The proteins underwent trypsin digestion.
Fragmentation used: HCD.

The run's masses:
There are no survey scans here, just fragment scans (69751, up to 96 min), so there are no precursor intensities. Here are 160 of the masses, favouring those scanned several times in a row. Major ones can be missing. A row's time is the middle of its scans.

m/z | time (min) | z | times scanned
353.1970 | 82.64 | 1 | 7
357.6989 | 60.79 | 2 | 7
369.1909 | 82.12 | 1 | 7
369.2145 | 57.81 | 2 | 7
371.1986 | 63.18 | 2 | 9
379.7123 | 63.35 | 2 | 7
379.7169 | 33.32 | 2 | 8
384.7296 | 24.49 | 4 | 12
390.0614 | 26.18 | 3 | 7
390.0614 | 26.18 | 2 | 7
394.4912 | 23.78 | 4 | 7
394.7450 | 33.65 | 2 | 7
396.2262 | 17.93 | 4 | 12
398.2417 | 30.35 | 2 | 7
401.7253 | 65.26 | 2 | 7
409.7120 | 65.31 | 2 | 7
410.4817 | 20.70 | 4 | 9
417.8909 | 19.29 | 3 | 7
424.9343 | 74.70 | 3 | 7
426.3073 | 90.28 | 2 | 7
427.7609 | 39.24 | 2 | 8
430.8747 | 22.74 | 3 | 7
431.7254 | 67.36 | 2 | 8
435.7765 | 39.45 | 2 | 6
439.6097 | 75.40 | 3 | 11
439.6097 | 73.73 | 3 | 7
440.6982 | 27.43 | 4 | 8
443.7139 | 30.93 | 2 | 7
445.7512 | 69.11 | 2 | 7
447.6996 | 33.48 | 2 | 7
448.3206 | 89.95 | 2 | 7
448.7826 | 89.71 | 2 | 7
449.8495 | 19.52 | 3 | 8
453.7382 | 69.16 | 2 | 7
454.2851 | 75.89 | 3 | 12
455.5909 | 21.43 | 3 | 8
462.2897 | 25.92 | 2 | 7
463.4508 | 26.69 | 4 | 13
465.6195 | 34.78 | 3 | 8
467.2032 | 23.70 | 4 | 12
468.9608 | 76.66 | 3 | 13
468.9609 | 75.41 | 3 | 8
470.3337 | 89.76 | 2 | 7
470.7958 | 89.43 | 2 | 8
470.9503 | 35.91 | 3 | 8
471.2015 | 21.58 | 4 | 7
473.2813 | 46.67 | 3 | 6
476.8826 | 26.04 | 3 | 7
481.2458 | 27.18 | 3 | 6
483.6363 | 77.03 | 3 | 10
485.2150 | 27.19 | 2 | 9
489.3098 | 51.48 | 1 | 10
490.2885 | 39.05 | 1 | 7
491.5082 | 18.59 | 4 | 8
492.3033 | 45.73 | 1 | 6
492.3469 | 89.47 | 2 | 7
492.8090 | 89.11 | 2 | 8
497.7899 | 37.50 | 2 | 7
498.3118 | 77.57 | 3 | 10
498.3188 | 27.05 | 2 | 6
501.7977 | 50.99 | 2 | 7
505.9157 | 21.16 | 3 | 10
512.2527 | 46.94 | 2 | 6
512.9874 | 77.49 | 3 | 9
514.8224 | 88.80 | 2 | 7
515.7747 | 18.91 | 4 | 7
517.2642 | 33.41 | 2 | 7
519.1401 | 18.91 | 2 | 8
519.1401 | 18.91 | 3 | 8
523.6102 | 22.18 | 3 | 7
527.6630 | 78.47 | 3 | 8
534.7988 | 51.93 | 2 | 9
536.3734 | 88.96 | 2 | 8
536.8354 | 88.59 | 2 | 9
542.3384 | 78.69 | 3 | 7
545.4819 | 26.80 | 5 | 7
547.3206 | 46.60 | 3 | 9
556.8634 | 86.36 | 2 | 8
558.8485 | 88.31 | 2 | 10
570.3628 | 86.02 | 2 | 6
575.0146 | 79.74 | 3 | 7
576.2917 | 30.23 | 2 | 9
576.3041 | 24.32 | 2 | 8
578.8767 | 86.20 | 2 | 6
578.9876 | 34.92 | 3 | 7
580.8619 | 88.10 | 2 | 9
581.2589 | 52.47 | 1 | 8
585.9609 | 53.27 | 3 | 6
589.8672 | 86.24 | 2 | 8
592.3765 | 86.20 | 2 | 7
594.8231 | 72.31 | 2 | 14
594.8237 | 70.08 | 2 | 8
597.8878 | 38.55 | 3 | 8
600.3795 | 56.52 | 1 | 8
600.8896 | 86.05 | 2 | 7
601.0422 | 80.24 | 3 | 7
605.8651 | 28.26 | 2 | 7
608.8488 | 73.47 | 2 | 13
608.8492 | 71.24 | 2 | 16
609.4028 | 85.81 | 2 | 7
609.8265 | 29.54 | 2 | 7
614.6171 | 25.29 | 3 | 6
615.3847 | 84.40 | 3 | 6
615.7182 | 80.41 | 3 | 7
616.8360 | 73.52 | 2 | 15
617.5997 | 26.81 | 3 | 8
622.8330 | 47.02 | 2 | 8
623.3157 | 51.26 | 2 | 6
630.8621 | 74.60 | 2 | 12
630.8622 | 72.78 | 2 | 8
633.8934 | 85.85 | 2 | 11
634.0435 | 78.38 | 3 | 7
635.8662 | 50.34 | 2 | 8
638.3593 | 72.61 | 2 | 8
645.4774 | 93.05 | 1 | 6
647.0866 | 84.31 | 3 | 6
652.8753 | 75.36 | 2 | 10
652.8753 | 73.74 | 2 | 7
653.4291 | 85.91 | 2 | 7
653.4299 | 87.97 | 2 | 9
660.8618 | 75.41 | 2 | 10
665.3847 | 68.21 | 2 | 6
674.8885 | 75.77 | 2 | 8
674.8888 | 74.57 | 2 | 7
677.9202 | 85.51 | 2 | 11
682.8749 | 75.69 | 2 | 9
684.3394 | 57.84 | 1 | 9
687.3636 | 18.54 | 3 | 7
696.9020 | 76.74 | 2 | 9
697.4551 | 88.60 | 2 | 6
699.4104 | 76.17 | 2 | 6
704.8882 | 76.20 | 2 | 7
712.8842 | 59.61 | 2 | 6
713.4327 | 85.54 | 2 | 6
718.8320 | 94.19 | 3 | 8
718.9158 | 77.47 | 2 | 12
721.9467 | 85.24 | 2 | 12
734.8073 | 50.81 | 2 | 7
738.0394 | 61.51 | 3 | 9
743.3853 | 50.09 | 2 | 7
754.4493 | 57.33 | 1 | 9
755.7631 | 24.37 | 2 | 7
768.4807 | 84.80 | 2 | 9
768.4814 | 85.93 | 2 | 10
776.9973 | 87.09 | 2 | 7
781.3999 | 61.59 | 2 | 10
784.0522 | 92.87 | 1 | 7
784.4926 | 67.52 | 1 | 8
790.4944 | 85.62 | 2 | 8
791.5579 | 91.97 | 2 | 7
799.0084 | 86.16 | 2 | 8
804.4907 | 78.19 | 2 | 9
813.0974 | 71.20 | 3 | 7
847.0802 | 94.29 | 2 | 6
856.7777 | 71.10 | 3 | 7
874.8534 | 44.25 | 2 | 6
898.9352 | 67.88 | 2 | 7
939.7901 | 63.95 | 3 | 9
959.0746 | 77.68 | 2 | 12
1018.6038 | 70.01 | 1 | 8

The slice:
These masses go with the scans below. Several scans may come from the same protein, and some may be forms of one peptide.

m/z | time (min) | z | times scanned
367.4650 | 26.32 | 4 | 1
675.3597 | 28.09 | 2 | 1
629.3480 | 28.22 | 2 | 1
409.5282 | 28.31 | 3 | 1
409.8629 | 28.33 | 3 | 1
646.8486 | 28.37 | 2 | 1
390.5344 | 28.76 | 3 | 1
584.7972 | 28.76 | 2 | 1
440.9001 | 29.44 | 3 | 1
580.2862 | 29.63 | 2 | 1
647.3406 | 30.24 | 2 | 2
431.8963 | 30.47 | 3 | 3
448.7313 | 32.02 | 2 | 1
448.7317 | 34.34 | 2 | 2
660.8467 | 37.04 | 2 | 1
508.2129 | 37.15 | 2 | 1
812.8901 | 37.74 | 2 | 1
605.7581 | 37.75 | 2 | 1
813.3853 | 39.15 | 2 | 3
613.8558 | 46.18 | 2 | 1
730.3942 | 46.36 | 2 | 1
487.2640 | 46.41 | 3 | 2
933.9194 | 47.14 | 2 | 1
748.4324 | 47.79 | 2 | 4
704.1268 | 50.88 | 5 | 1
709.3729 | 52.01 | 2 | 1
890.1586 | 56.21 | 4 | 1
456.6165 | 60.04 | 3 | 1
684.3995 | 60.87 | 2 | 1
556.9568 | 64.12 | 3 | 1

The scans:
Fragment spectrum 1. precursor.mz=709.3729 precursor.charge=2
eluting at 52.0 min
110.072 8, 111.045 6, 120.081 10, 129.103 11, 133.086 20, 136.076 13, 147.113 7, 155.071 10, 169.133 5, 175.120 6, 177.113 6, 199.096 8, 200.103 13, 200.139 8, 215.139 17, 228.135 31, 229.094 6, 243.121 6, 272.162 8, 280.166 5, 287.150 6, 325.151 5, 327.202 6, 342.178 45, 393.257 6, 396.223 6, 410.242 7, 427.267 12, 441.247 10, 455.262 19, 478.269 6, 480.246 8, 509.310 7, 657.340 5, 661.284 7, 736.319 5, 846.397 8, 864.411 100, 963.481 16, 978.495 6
Assignment: LNNLVPGTEFEGK 99%
Assignments:
120.081: imm F
129.103: y1-H2O
147.113: y1
200.139: a2
228.135: b2
229.094: int(NN)
325.151: b3-NH3
327.202: int(NLV)
342.178: b3
427.267: a4
441.247: int(NNLV)
455.262: b4
480.246: y4
661.284: int(PGTEFE)
846.397: y8-H2O
864.411: y8
963.481: y9

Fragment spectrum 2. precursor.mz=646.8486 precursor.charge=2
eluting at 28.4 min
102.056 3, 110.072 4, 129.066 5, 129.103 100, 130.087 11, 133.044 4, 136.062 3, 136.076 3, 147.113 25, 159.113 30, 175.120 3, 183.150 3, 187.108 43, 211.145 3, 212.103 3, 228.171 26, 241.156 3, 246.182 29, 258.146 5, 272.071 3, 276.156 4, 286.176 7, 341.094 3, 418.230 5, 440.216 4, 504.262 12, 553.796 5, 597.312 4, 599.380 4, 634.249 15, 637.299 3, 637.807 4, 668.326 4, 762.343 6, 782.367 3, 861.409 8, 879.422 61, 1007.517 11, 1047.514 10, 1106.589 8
Assignment: SVVKPNSYGDVK 99%
Assignments:
129.103: y1-H2O
130.087: y1-NH3
136.076: imm Y
147.113: y1
159.113: a2
187.108: b2
212.103: int(PN)
228.171: y2-H2O
246.182: y2
286.176: b3
418.230: y4
440.216: y8²⁺
504.262: y9²⁺
553.796: y10²⁺
634.249: int(PNSYGD)
668.326: y6
782.367: y7
861.409: y8-H2O
879.422: y8
1007.517: y9
1047.514: b10
1106.589: y10

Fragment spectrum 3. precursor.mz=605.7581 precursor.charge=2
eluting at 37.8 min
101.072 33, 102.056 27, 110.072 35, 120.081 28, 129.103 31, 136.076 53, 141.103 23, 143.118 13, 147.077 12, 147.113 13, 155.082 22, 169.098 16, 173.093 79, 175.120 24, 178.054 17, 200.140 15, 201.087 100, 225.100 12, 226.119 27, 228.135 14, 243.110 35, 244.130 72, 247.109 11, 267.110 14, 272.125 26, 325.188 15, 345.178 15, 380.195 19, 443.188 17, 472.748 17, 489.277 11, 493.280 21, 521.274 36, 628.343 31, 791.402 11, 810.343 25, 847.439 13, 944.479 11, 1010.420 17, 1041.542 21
Assignment: AEAEGFYAEHS 99%
Assignments:
102.056: imm E
110.072: imm H
120.081: imm F
136.076: imm Y
173.093: a2
201.087: b2
225.100: y2-H2O
243.110: y2
244.130: a3
267.110: int(EH)
272.125: b3
443.188: y4
810.343: y7
1010.420: y9

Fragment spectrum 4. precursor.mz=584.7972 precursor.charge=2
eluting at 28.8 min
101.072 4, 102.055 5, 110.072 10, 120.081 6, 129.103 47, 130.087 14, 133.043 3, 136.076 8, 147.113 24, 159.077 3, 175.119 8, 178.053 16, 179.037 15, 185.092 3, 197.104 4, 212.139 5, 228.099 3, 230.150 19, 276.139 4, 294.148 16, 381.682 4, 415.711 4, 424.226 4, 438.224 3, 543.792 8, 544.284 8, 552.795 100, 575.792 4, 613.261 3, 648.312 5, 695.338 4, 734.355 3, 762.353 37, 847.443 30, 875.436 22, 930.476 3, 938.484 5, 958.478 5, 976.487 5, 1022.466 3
Assignment: GRETFGNIM(ox)K 90%
Assignments:
102.055: imm E
120.081: imm F
129.103: y1-H2O
130.087: y1-NH3
147.113: y1
197.104: b2-NH3
230.150: y2-CH4SO
276.139: y2-H2O
294.148: y2
381.682: b7²⁺
438.224: b8²⁺
552.795: precursor-CH4SO²⁺
575.792: precursor-H2O²⁺
648.312: b6
734.355: a7
762.353: b7
847.443: a8
875.436: b8
958.478: b9-CH4SO
1022.466: b9

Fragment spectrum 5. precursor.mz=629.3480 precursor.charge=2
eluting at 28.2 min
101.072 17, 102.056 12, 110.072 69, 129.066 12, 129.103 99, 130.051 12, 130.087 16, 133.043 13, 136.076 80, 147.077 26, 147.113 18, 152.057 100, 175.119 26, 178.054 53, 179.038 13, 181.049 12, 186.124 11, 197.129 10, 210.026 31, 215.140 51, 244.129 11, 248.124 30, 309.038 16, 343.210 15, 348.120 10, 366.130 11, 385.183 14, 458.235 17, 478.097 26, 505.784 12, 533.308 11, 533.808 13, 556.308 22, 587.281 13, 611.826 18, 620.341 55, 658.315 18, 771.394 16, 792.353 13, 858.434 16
Assignment: KGTLSIATTHTQ 99%
Assignments:
101.072: imm Q
110.072: imm H
129.066: y1-H2O
130.051: y1-NH3
147.077: y1
186.124: b2
248.124: y2
385.183: y3
505.784: b10²⁺
556.308: b11²⁺
587.281: y5
620.341: precursor-H2O²⁺
658.315: y6
771.394: y7
858.434: y8

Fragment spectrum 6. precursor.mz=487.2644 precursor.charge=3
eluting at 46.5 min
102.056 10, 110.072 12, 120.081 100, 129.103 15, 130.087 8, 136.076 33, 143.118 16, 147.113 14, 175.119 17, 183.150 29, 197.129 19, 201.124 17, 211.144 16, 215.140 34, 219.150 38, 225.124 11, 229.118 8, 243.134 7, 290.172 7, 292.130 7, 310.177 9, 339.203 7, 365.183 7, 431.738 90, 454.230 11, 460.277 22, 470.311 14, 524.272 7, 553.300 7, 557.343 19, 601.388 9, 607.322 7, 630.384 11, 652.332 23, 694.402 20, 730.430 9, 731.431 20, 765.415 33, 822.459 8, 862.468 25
Assignment: FVDIYQHSPVVR 99%
Assignments:
110.072: imm H
120.081: imm F
136.076: imm Y
175.119: y1
219.150: a2
470.311: y4
557.343: y5
607.322: y10²⁺
694.402: y6
822.459: y7

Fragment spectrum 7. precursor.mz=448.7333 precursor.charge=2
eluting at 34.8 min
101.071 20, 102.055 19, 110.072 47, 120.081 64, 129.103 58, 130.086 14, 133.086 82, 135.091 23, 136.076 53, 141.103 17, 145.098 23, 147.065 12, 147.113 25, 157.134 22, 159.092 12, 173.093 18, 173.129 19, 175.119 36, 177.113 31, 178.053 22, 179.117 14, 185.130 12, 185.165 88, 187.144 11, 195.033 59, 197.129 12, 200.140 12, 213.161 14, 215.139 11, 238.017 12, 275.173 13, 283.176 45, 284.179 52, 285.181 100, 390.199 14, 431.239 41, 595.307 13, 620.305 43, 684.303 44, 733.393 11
Assignment: VIFM(ox)DAGK 99%
Assignments:
120.081: imm F
129.103: y1-H2O
130.086: y1-NH3
147.113: y1
185.165: a2
213.161: b2
275.173: y3
390.199: y4
620.305: y6-CH4SO
684.303: y6
733.393: y7-CH4SO

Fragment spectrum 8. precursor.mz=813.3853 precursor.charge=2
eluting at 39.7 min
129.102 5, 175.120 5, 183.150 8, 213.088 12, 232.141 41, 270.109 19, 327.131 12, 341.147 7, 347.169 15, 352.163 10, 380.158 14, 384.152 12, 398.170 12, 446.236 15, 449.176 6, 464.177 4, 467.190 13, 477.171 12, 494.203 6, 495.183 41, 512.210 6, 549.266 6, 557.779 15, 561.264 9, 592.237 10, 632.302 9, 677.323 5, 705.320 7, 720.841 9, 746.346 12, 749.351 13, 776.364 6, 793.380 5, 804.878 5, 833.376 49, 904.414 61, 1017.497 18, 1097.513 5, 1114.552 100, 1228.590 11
Assignment: GAGPDNPIASNADVN(deam)GR 99%
Assignments:
175.120: y1
213.088: int(PD)
232.141: y2
270.109: int(GPD)
327.131: int(PDN)
341.147: int(AGPD)
347.169: y3
380.158: b5-H2O
384.152: int(GPDN)
398.170: b5
446.236: y4
494.203: b6-H2O
495.183: b6-NH3
512.210: b6
549.266: y11-NH3²⁺
557.779: y11²⁺
561.264: y5
592.237: b7-NH3
632.302: y6
705.320: b8-NH3
720.841: y14²⁺
746.346: y7
749.351: y15²⁺
776.364: b9-NH3
793.380: b9
833.376: y8
904.414: y9
1017.497: y10
1114.552: y11
1228.590: y12

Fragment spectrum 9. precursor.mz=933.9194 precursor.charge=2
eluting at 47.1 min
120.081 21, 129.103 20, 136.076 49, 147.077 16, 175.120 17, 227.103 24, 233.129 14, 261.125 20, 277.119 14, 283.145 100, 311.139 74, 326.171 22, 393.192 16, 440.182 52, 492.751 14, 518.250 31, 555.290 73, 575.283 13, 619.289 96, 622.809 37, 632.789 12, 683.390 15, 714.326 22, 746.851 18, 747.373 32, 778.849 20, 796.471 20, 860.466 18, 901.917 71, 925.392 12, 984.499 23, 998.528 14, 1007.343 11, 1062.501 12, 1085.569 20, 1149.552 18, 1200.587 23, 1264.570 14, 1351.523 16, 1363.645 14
Assignment: YFEYDSSDLKPEAM(ox)R 99%
Assignments:
120.081: imm F
136.076: imm Y
175.120: y1
227.103: int(PE)
277.119: int(FE)
283.145: a2
311.139: b2
393.192: y3
440.182: b3
555.290: y5-CH4SO
575.283: y10²⁺
619.289: y5
632.789: y11²⁺
714.326: y12²⁺
746.851: y13-CH4SO²⁺
747.373: y6
778.849: y13²⁺
796.471: y7-CH4SO
860.466: y7
901.917: precursor-CH4SO²⁺
925.392: precursor-NH3²⁺
998.528: y9-CH4SO
1149.552: y10
1200.587: y11-CH4SO
1264.570: y11
1363.645: y12-CH4SO

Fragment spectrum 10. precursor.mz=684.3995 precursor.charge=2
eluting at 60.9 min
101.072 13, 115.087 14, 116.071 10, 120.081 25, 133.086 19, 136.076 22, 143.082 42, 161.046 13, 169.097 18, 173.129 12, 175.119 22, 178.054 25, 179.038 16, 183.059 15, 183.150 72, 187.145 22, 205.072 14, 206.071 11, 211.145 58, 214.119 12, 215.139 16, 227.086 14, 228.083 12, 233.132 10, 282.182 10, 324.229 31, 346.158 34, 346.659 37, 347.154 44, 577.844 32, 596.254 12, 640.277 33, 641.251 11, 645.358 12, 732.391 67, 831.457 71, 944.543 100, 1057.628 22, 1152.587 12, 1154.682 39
Assignment: AAAPILVSEELVR 99%
Assignments:
115.087: a2
143.082: b2
169.097: int(AP)
175.119: y1
183.150: int(PI-CO)
211.145: int(PI)
214.119: b3
282.182: int(API)
324.229: int(PIL)
577.844: y10²⁺
645.358: y5
732.391: y6
831.457: y7
944.543: y8
1057.628: y9
1154.682: y10

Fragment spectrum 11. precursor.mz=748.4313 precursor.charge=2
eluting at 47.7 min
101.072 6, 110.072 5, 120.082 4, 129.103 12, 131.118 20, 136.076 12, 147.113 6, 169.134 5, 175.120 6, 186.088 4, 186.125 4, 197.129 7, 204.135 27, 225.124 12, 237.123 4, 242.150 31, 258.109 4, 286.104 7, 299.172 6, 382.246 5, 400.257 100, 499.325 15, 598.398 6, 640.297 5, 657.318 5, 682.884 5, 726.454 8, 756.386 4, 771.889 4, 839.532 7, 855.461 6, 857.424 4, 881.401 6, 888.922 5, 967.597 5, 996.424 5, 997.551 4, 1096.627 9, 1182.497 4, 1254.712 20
Assignment: LQGTEQLQVVPVGK 99%
Assignments:
101.072: imm Q
129.103: y1-H2O
147.113: y1
169.134: int(VP-CO)
186.088: int(QG)
186.125: y2-H2O
197.129: int(VP)
204.135: y2
225.124: b2-NH3
242.150: b2
258.109: int(EQ)
299.172: b3
382.246: y4-H2O
400.257: y4
499.325: y5
598.398: y6
640.297: b6-NH3
657.318: b6
682.884: y13-H2O²⁺
726.454: y7
839.532: y8
967.597: y9
1096.627: y10
1254.712: y12

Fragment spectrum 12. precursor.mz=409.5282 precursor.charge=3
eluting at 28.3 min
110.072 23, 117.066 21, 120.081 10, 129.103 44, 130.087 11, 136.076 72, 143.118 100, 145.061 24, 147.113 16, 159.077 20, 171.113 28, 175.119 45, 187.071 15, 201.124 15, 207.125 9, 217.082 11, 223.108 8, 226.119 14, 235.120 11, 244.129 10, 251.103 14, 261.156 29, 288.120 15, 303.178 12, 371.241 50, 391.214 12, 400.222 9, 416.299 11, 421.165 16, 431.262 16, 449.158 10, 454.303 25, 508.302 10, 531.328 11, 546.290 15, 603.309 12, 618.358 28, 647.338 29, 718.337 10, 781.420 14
Assignment: SGDADYSDLKR 99%
Assignments:
117.066: a2
136.076: imm Y
145.061: b2
175.119: y1
391.214: y6²⁺
416.299: y3
531.328: y4
618.358: y5
781.420: y6

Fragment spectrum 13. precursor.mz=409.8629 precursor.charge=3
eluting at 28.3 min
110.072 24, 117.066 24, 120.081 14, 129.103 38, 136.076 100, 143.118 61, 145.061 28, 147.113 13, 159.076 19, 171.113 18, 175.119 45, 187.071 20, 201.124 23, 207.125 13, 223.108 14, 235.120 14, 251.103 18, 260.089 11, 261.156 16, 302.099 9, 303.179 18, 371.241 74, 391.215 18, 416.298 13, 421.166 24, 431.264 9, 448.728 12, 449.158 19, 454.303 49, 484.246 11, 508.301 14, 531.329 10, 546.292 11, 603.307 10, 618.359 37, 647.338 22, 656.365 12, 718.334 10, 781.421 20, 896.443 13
Assignment: SGDADYSDLKR as its M+1 isotope 99%
Assignments:
117.066: a2
136.076: imm Y
145.061: b2
175.119: y1
260.089: b3
302.099: int(DAD)
391.215: y6²⁺
416.298: y3
448.728: y7²⁺
484.246: y8²⁺
531.329: y4
618.359: y5
781.421: y6
896.443: y7

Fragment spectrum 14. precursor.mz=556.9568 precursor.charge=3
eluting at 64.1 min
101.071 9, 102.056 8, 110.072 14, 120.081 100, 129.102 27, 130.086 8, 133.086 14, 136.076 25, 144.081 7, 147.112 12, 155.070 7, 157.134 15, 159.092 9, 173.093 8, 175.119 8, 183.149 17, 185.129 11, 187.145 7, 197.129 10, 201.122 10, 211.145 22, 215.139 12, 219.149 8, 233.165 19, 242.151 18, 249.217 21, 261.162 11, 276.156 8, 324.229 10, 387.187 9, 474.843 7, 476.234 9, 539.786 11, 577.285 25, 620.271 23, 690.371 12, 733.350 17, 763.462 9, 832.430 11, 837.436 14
Assignment: KDFNDLVFLTAEEK 99%
Assignments:
102.056: imm E
120.081: imm F
129.102: y1-H2O
130.086: y1-NH3
147.112: y1
173.093: int(TA)
187.145: int(LT-CO)
197.129: int(LT-H2O)
215.139: int(LT)
233.165: int(FL-CO)
261.162: int(FL)
276.156: y2
387.187: y3-H2O
476.234: y4
577.285: y5
620.271: b5
690.371: y6
733.350: b6
832.430: b7
837.436: y7

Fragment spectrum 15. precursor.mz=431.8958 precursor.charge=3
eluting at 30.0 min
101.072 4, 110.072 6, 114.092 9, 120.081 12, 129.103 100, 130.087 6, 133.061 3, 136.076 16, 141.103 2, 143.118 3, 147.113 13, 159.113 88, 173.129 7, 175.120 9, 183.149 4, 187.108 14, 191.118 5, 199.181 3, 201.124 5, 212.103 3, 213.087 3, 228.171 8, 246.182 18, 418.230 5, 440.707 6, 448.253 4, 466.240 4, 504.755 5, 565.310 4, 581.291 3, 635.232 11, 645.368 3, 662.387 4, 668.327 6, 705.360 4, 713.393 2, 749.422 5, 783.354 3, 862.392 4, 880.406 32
Relative to scan 2, the neutral mass is about 0.98 Da heavier. The peaks in common include that scan's b2, y1, y2, y4 and y6. Shifted by that mass, divided by the ion's charge: that scan's y7 to 783.354, y8 to 880.406, y8²⁺ to 440.707, y9²⁺ to 504.755.
Assignment: SVVKPN(deam)SYGDVK 99%
Assignments:
129.103: y1-H2O
130.087: y1-NH3
136.076: imm Y
147.113: y1
159.113: a2
187.108: b2
213.087: int(PN(deam))
228.171: y2-H2O
246.182: y2
418.230: y4
440.707: y8²⁺
504.755: y9²⁺
581.291: y5
635.232: int(PN(deam)SYGD)
668.327: y6
783.354: y7
862.392: y8-H2O
880.406: y8

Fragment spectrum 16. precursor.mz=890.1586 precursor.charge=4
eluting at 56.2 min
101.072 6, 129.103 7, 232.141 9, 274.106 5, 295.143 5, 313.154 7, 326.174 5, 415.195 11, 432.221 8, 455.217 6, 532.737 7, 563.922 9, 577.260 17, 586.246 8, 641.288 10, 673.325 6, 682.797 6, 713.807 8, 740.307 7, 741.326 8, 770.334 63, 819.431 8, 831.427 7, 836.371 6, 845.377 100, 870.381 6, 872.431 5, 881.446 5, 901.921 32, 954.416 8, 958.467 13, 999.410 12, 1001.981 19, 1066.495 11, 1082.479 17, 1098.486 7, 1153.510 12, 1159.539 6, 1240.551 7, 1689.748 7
Assignment: (ac)-SERPEEPSQASDAESLLPIDEHVEEGHDAEGR 99%
Assignments:
101.072: imm Q
232.141: y2
274.106: int(ASD)
295.143: int(PSQ-H2O)
313.154: int(PSQ)
326.174: int(PID)
415.195: b3
432.221: y4
455.217: int(PIDE)
532.737: b9-H2O²⁺
563.922: y15³⁺
577.260: b10²⁺
586.246: int(PSQASD)
641.288: b5
682.797: y12²⁺
713.807: b13²⁺
740.307: y13²⁺
741.326: y7
770.334: b6
836.371: y15-H2O²⁺
845.377: y15²⁺
870.381: y8
901.921: y16²⁺
954.416: b8
958.467: y17²⁺
999.410: y9
1001.981: y18²⁺
1066.495: y19²⁺
1082.479: b9
1098.486: y10
1153.510: b10
1159.539: y21²⁺
1240.551: b11
1689.748: y15

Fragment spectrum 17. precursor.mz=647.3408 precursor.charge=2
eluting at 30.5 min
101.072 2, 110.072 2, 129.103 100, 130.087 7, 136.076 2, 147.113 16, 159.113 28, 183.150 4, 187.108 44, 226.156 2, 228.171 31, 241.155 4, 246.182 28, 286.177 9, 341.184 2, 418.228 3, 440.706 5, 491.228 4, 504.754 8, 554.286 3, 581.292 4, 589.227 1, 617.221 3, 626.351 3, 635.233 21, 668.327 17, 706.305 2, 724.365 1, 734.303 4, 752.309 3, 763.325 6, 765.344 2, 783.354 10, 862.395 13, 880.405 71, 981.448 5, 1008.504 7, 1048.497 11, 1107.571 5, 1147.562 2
Same neutral mass as scan 15, at another charge. The peaks in common include scan 15's y2, y4, y5, y6, y7, y8, y8²⁺ and y9²⁺.
Assignment: SVVKPN(deam)SYGDVK 99%
Assignments:
129.103: y1-H2O
130.087: y1-NH3
136.076: imm Y
147.113: y1
159.113: a2
187.108: b2
226.156: int(KP)
228.171: y2-H2O
246.182: y2
286.177: b3
341.184: int(KPN(deam))
418.228: y4
440.706: y8²⁺
504.754: y9²⁺
554.286: y10²⁺
581.292: y5
626.351: b6
635.233: int(PN(deam)SYGD)
668.327: y6
765.344: y7-H2O
783.354: y7
862.395: y8-H2O
880.405: y8
1008.504: y9
1048.497: b10
1107.571: y10
1147.562: b11

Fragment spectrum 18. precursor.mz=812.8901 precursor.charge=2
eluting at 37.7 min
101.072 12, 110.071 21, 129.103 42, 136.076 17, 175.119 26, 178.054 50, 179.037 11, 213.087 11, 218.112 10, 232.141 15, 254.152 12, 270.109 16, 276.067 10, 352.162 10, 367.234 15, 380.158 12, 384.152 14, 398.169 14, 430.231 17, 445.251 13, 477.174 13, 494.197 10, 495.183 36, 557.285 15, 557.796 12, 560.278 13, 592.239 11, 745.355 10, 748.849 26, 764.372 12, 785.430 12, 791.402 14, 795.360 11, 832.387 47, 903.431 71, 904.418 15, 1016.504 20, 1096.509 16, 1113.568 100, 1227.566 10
Against scan 8, the neutral mass is about 0.99 Da lighter. Shared peaks include scan 8's b5, y1 and y2. Moved by the same mass: that scan's y4 to 445.251, y5 to 560.278, y7 to 745.355, y8 to 832.387, y9 to 903.431.
Assignment: GAGPDNPIASNADVNGR 99%
Assignments:
101.072: a2
175.119: y1
213.087: int(PD)
232.141: y2
270.109: int(GPD)
380.158: b5-H2O
384.152: int(GPDN)
398.169: b5
445.251: y4
494.197: b6-H2O
495.183: b6-NH3
557.285: y11²⁺
560.278: y5
592.239: b7-NH3
745.355: y7
748.849: y15²⁺
832.387: y8
903.431: y9
1016.504: y10
1113.568: y11

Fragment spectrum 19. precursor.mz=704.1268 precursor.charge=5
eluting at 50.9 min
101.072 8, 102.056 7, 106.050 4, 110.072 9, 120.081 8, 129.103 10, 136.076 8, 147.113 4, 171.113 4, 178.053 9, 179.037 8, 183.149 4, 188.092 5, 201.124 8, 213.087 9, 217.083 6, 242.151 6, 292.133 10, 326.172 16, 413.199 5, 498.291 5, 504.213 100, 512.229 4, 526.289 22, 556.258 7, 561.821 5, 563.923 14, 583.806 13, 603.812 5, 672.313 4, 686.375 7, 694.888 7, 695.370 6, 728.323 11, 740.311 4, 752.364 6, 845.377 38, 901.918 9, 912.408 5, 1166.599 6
Assignment: SERPEEPSQASDAESLLPIDEHVEEGHDAEGR as its M+1 isotope 60%
Assignments:
101.072: imm Q
102.056: imm E
110.072: imm H
217.083: b2
326.172: int(PID)
512.229: b9-NH3²⁺
556.258: b10²⁺
563.923: y15³⁺
728.323: b6
740.311: y13²⁺
845.377: y15²⁺
901.918: y16²⁺
912.408: b8

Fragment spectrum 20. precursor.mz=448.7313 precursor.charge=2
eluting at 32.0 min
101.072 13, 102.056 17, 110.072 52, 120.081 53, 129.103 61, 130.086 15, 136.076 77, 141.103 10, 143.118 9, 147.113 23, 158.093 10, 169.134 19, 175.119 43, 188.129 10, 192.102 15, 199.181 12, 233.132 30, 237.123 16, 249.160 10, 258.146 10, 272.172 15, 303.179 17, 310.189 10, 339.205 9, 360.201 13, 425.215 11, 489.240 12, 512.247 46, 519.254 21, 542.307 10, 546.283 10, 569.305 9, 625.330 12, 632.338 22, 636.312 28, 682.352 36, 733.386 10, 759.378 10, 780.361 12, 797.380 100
Assignment: VN(deam)GLSYSR 99%
Assignments:
136.076: imm Y
158.093: y1-NH3
175.119: y1
258.146: int(GLS)
425.215: y3
512.247: y4
625.330: y5
682.352: y6
780.361: y7-NH3
797.380: y7

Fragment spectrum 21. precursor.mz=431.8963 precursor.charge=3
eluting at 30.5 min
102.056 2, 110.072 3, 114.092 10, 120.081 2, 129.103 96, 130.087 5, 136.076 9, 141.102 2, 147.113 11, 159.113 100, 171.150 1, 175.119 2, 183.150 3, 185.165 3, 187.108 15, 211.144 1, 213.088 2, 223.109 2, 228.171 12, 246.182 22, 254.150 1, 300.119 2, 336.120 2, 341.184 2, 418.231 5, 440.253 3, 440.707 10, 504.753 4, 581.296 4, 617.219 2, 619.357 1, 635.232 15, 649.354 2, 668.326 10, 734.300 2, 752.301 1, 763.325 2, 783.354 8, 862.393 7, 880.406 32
Same neutral mass as scan 17, at another charge and at about the same time. Shared peaks include that scan's y2, y4, y5, y6, y7, y8, y8²⁺ and y9²⁺.
Assignment: SVVKPN(deam)SYGDVK 99%
Assignments:
129.103: y1-H2O
130.087: y1-NH3
136.076: imm Y
147.113: y1
159.113: a2
187.108: b2
213.088: int(PN(deam))
228.171: y2-H2O
246.182: y2
300.119: int(PN(deam)S)
336.120: int(YGD)
341.184: int(KPN(deam))
418.231: y4
440.253: int(VKPN(deam))
440.707: y8²⁺
504.753: y9²⁺
581.296: y5
635.232: int(PN(deam)SYGD)
668.326: y6
783.354: y7
862.393: y8-H2O
880.406: y8

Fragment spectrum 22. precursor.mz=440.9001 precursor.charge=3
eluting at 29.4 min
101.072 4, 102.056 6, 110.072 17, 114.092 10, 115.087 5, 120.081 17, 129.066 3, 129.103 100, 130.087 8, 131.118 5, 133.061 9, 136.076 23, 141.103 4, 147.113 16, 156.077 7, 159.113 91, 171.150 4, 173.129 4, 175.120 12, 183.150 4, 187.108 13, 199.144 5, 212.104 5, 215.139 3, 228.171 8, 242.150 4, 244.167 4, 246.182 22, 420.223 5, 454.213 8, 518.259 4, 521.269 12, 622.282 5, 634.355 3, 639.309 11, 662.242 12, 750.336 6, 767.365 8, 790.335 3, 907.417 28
Assignment: SVVKPNS(fo)YGDVK 35%
Assignments:
129.103: y1-H2O
130.087: y1-NH3
136.076: imm Y
147.113: y1
159.113: a2
171.150: int(VV-CO)
187.108: b2
199.144: int(VV)
212.104: int(PN)
228.171: y2-H2O
246.182: y2
454.213: y8²⁺
518.259: y9²⁺
662.242: int(PNS(fo)YGD)
907.417: y8

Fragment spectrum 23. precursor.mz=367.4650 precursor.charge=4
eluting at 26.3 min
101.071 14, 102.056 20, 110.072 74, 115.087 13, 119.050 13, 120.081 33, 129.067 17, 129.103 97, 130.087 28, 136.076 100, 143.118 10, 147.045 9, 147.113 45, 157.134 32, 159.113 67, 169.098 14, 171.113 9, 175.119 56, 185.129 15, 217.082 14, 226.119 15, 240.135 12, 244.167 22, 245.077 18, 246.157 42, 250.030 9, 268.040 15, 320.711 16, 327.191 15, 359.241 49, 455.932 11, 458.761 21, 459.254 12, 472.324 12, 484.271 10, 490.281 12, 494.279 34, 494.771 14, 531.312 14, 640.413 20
Assignment: TPQKEDKPAILAR 99%
Assignments:
101.071: imm Q
102.056: imm E
171.113: a2
175.119: y1
246.157: y2
320.711: y6²⁺
359.241: y3
455.932: y12³⁺
472.324: y4
640.413: y6

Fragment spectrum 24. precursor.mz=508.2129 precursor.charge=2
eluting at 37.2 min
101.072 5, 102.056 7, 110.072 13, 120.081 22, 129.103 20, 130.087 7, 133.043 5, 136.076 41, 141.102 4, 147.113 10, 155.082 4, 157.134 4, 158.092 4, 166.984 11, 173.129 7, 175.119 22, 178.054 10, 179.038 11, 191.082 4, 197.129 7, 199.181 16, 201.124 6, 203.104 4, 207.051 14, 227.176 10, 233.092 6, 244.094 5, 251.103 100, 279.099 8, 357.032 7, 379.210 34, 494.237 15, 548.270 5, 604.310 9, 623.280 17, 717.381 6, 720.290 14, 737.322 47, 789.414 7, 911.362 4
Assignment: DYNEDGFR 99%
Assignments:
102.056: imm E
120.081: imm F
136.076: imm Y
158.092: y1-NH3
175.119: y1
244.094: int(NE)
251.103: a2
279.099: b2
379.210: y3
494.237: y4
623.280: y5
720.290: y6-NH3
737.322: y6

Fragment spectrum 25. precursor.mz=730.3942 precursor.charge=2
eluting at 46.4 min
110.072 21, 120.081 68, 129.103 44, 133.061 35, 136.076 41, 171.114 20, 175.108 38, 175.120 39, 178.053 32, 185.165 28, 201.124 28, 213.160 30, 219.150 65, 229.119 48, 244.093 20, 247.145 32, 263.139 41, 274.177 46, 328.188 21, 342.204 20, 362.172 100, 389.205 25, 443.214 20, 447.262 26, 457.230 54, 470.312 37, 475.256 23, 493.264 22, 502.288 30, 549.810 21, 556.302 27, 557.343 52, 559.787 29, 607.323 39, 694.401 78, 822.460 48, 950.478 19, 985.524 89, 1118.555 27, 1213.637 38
Same neutral mass as scan 6, in a different charge state and at about the same time. The peaks in common include that scan's y1, y4, y5, y6, y7 and y10²⁺.
Assignment: FVDIYQHSPVVR 99%
Assignments:
110.072: imm H
120.081: imm F
136.076: imm Y
175.120: y1
201.124: int(DI-CO)
219.150: a2
229.119: int(DI)
247.145: b2
328.188: int(VDI)
362.172: b3
443.214: b7-H2O²⁺
447.262: a4
470.312: y4
475.256: b4
493.264: y8²⁺
549.810: y9²⁺
557.343: y5
607.323: y10²⁺
694.401: y6
822.460: y7
985.524: y8
1213.637: y10

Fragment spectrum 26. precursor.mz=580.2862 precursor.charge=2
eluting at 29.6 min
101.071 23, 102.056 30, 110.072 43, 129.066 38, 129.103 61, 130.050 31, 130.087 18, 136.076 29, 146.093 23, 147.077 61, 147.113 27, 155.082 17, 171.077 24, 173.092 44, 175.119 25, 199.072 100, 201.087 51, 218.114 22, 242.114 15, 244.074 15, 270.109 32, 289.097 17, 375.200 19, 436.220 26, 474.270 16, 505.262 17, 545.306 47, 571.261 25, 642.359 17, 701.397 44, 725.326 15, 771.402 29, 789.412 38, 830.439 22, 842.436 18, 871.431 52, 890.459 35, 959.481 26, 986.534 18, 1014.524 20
Assignment: (+26)-DGATGNIDAATK 35%
Assignments:
129.103: y1-H2O
130.087: y1-NH3
147.113: y1
171.077: a2
199.072: b2
242.114: a3
270.109: b3
505.262: y5
771.402: y8-H2O
789.412: y8
890.459: y9

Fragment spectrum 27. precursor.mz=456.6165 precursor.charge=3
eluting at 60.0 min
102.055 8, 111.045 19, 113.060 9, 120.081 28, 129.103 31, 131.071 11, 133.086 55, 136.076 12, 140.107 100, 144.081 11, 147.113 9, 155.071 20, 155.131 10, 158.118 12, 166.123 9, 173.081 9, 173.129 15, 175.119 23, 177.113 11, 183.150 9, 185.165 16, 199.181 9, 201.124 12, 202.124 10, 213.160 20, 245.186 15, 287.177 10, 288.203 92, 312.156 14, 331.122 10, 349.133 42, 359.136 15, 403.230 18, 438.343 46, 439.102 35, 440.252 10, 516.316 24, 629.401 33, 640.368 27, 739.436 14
Assignment: SLKPDVVLLDIR 99%
Assignments:
173.129: a2
175.119: y1
201.124: b2
288.203: y2
312.156: int(PDV)
403.230: y3
440.252: int(KPDV)
516.316: y4
629.401: y5
640.368: b6
739.436: b7

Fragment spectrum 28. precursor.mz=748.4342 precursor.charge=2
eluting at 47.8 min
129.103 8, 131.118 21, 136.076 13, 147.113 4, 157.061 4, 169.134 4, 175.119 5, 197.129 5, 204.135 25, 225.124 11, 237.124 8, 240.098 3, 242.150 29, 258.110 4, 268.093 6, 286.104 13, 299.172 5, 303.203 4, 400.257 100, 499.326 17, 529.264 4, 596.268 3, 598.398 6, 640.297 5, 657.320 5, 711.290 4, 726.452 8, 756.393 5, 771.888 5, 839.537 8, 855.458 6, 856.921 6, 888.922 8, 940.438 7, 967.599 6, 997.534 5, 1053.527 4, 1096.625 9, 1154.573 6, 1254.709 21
The same precursor as scan 11 and at about the same time. The peaks in common include that scan's y2, y4, y5, y6, y7, y8, y9 and y12.
Assignment: LQGTEQLQVVPVGK 99%
Assignments:
129.103: y1-H2O
147.113: y1
169.134: int(VP-CO)
197.129: int(VP)
204.135: y2
225.124: b2-NH3
240.098: int(EQ-H2O)
242.150: b2
258.110: int(EQ)
299.172: b3
303.203: y3
400.257: y4
499.326: y5
529.264: b5
598.398: y6
640.297: b6-NH3
657.320: b6
726.452: y7
839.537: y8
967.599: y9
997.534: b9
1254.709: y12

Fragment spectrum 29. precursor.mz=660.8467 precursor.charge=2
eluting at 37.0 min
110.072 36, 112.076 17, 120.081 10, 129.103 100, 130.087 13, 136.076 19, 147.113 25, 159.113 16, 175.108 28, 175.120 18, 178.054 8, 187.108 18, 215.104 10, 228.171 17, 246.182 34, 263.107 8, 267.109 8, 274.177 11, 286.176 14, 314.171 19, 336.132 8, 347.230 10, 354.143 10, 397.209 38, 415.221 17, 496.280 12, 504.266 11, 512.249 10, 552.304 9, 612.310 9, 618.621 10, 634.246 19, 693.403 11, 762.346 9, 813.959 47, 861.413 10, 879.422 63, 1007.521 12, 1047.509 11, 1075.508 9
Assignment: (fo)-SVVKPNSYGDVK 30%; or S(fo)VVKPNSYGDVK 5%
Too few site-determining ions to place the modification firmly.
Assignments for the leading candidate:
129.103: y1-H2O
130.087: y1-NH3
136.076: imm Y
147.113: y1
187.108: a2
215.104: b2
228.171: y2-H2O
246.182: y2
286.176: a3
314.171: b3
504.266: y9²⁺
634.246: int(PNSYGD)
861.413: y8-H2O
879.422: y8
1007.521: y9
1047.509: a10
1075.508: b10

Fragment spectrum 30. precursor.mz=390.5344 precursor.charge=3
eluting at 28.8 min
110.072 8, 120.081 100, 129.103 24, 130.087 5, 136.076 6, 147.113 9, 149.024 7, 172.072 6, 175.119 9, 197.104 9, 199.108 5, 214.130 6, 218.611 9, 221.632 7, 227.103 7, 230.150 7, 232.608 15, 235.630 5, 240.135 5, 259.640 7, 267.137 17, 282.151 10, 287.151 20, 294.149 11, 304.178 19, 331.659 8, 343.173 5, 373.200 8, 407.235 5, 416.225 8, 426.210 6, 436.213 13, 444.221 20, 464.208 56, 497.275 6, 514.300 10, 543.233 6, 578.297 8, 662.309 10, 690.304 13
Assignment: GRETFGNIM(ox)K as its M+1 isotope 99%
Assignments:
120.081: imm F
129.103: y1-H2O
130.087: y1-NH3
147.113: y1
197.104: b2-NH3
214.130: b2
230.150: y2-CH4SO
294.149: y2
343.173: b3
407.235: y3
416.225: a4
426.210: b4-H2O
444.221: b4
514.300: y5-CH4SO
578.297: y5

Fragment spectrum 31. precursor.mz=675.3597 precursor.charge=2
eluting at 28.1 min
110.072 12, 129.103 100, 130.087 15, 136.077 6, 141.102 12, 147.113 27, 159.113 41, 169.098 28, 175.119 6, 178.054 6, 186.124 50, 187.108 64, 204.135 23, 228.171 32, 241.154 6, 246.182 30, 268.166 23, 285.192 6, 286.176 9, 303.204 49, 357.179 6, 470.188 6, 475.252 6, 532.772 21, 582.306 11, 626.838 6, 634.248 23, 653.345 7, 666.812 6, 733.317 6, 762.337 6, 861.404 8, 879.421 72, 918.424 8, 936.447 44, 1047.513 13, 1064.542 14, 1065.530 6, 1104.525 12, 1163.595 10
Against scan 2, this peptide measures about 57.02 Da heavier. Shared peaks include that scan's b2, b3, y1 and y2. Shifted by that mass, divided by the ion's charge: that scan's b10 to 1104.525, y4 to 475.252, y8 to 936.447, y9 to 1064.542, y9²⁺ to 532.772.
Assignment: SVVKPNSYGD(cam)VK 50%; or SVVK(cam)PNSYGDVK 15%
Too few site-determining ions to place the modification firmly.
Assignments for the leading candidate:
129.103: y1-H2O
130.087: y1-NH3
136.077: imm Y
147.113: y1
159.113: a2
169.098: b2-H2O
187.108: b2
228.171: y2-H2O
246.182: y2
268.166: b3-H2O
286.176: b3
475.252: y4
532.772: y9²⁺
582.306: y10²⁺
918.424: y8-H2O
936.447: y8
1047.513: y9-NH3
1064.542: y9
1104.525: b10
1163.595: y10

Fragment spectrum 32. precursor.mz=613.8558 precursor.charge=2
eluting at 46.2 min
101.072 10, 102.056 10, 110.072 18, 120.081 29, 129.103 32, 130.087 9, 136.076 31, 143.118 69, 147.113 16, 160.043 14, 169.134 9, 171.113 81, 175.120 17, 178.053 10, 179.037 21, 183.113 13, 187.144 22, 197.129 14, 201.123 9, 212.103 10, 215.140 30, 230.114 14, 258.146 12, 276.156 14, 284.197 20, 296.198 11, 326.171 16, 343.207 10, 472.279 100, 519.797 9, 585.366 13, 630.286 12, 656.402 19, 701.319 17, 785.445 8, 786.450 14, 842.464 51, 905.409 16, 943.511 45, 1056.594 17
Assignment: AVLTGEALPVEK 99%
Assignments:
102.056: imm E
129.103: y1-H2O
130.087: y1-NH3
143.118: a2
147.113: y1
169.134: int(PV-CO)
171.113: b2
187.144: int(LT-CO)
197.129: int(PV)
215.140: int(LT)
258.146: y2-H2O
276.156: y2
284.197: b3
326.171: int(PVE)
472.279: y4
519.797: y10-H2O²⁺
585.366: y5
656.402: y6
785.445: y7
842.464: y8
943.511: y9
1056.594: y10

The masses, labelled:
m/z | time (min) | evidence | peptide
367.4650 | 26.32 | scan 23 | TPQKEDKPAILAR
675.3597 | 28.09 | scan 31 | SVVKPNSYGD(cam)VK (uncertain)
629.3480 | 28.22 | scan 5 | KGTLSIATTHTQ
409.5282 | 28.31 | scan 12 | SGDADYSDLKR
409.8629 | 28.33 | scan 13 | SGDADYSDLKR as its M+1 isotope
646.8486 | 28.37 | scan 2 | SVVKPNSYGDVK
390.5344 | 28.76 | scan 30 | GRETFGNIM(ox)K as its M+1 isotope
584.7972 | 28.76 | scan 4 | GRETFGNIM(ox)K
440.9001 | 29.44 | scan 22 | SVVKPNS(fo)YGDVK (only a guess)
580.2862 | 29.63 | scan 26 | (+26)-DGATGNIDAATK (only a guess)
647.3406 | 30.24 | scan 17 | SVVKPN(deam)SYGDVK
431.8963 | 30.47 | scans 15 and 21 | SVVKPN(deam)SYGDVK
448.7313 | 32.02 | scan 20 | VN(deam)GLSYSR
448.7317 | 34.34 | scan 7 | VIFM(ox)DAGK
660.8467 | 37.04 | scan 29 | (fo)-SVVKPNSYGDVK (only a guess)
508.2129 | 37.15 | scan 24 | DYNEDGFR
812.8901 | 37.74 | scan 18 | GAGPDNPIASNADVNGR
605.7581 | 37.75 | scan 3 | AEAEGFYAEHS
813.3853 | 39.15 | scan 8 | GAGPDNPIASNADVN(deam)GR
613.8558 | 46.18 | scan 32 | AVLTGEALPVEK
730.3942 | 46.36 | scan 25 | FVDIYQHSPVVR
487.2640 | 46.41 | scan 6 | FVDIYQHSPVVR
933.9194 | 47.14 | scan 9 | YFEYDSSDLKPEAM(ox)R
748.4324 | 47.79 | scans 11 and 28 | LQGTEQLQVVPVGK
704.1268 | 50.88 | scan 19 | SERPEEPSQASDAESLLPIDEHVEEGHDAEGR as its M+1 isotope (uncertain)
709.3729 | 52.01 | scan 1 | LNNLVPGTEFEGK
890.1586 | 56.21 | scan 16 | (ac)-SERPEEPSQASDAESLLPIDEHVEEGHDAEGR
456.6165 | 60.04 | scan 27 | SLKPDVVLLDIR
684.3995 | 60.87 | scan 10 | AAAPILVSEELVR
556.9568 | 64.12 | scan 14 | KDFNDLVFLTAEEK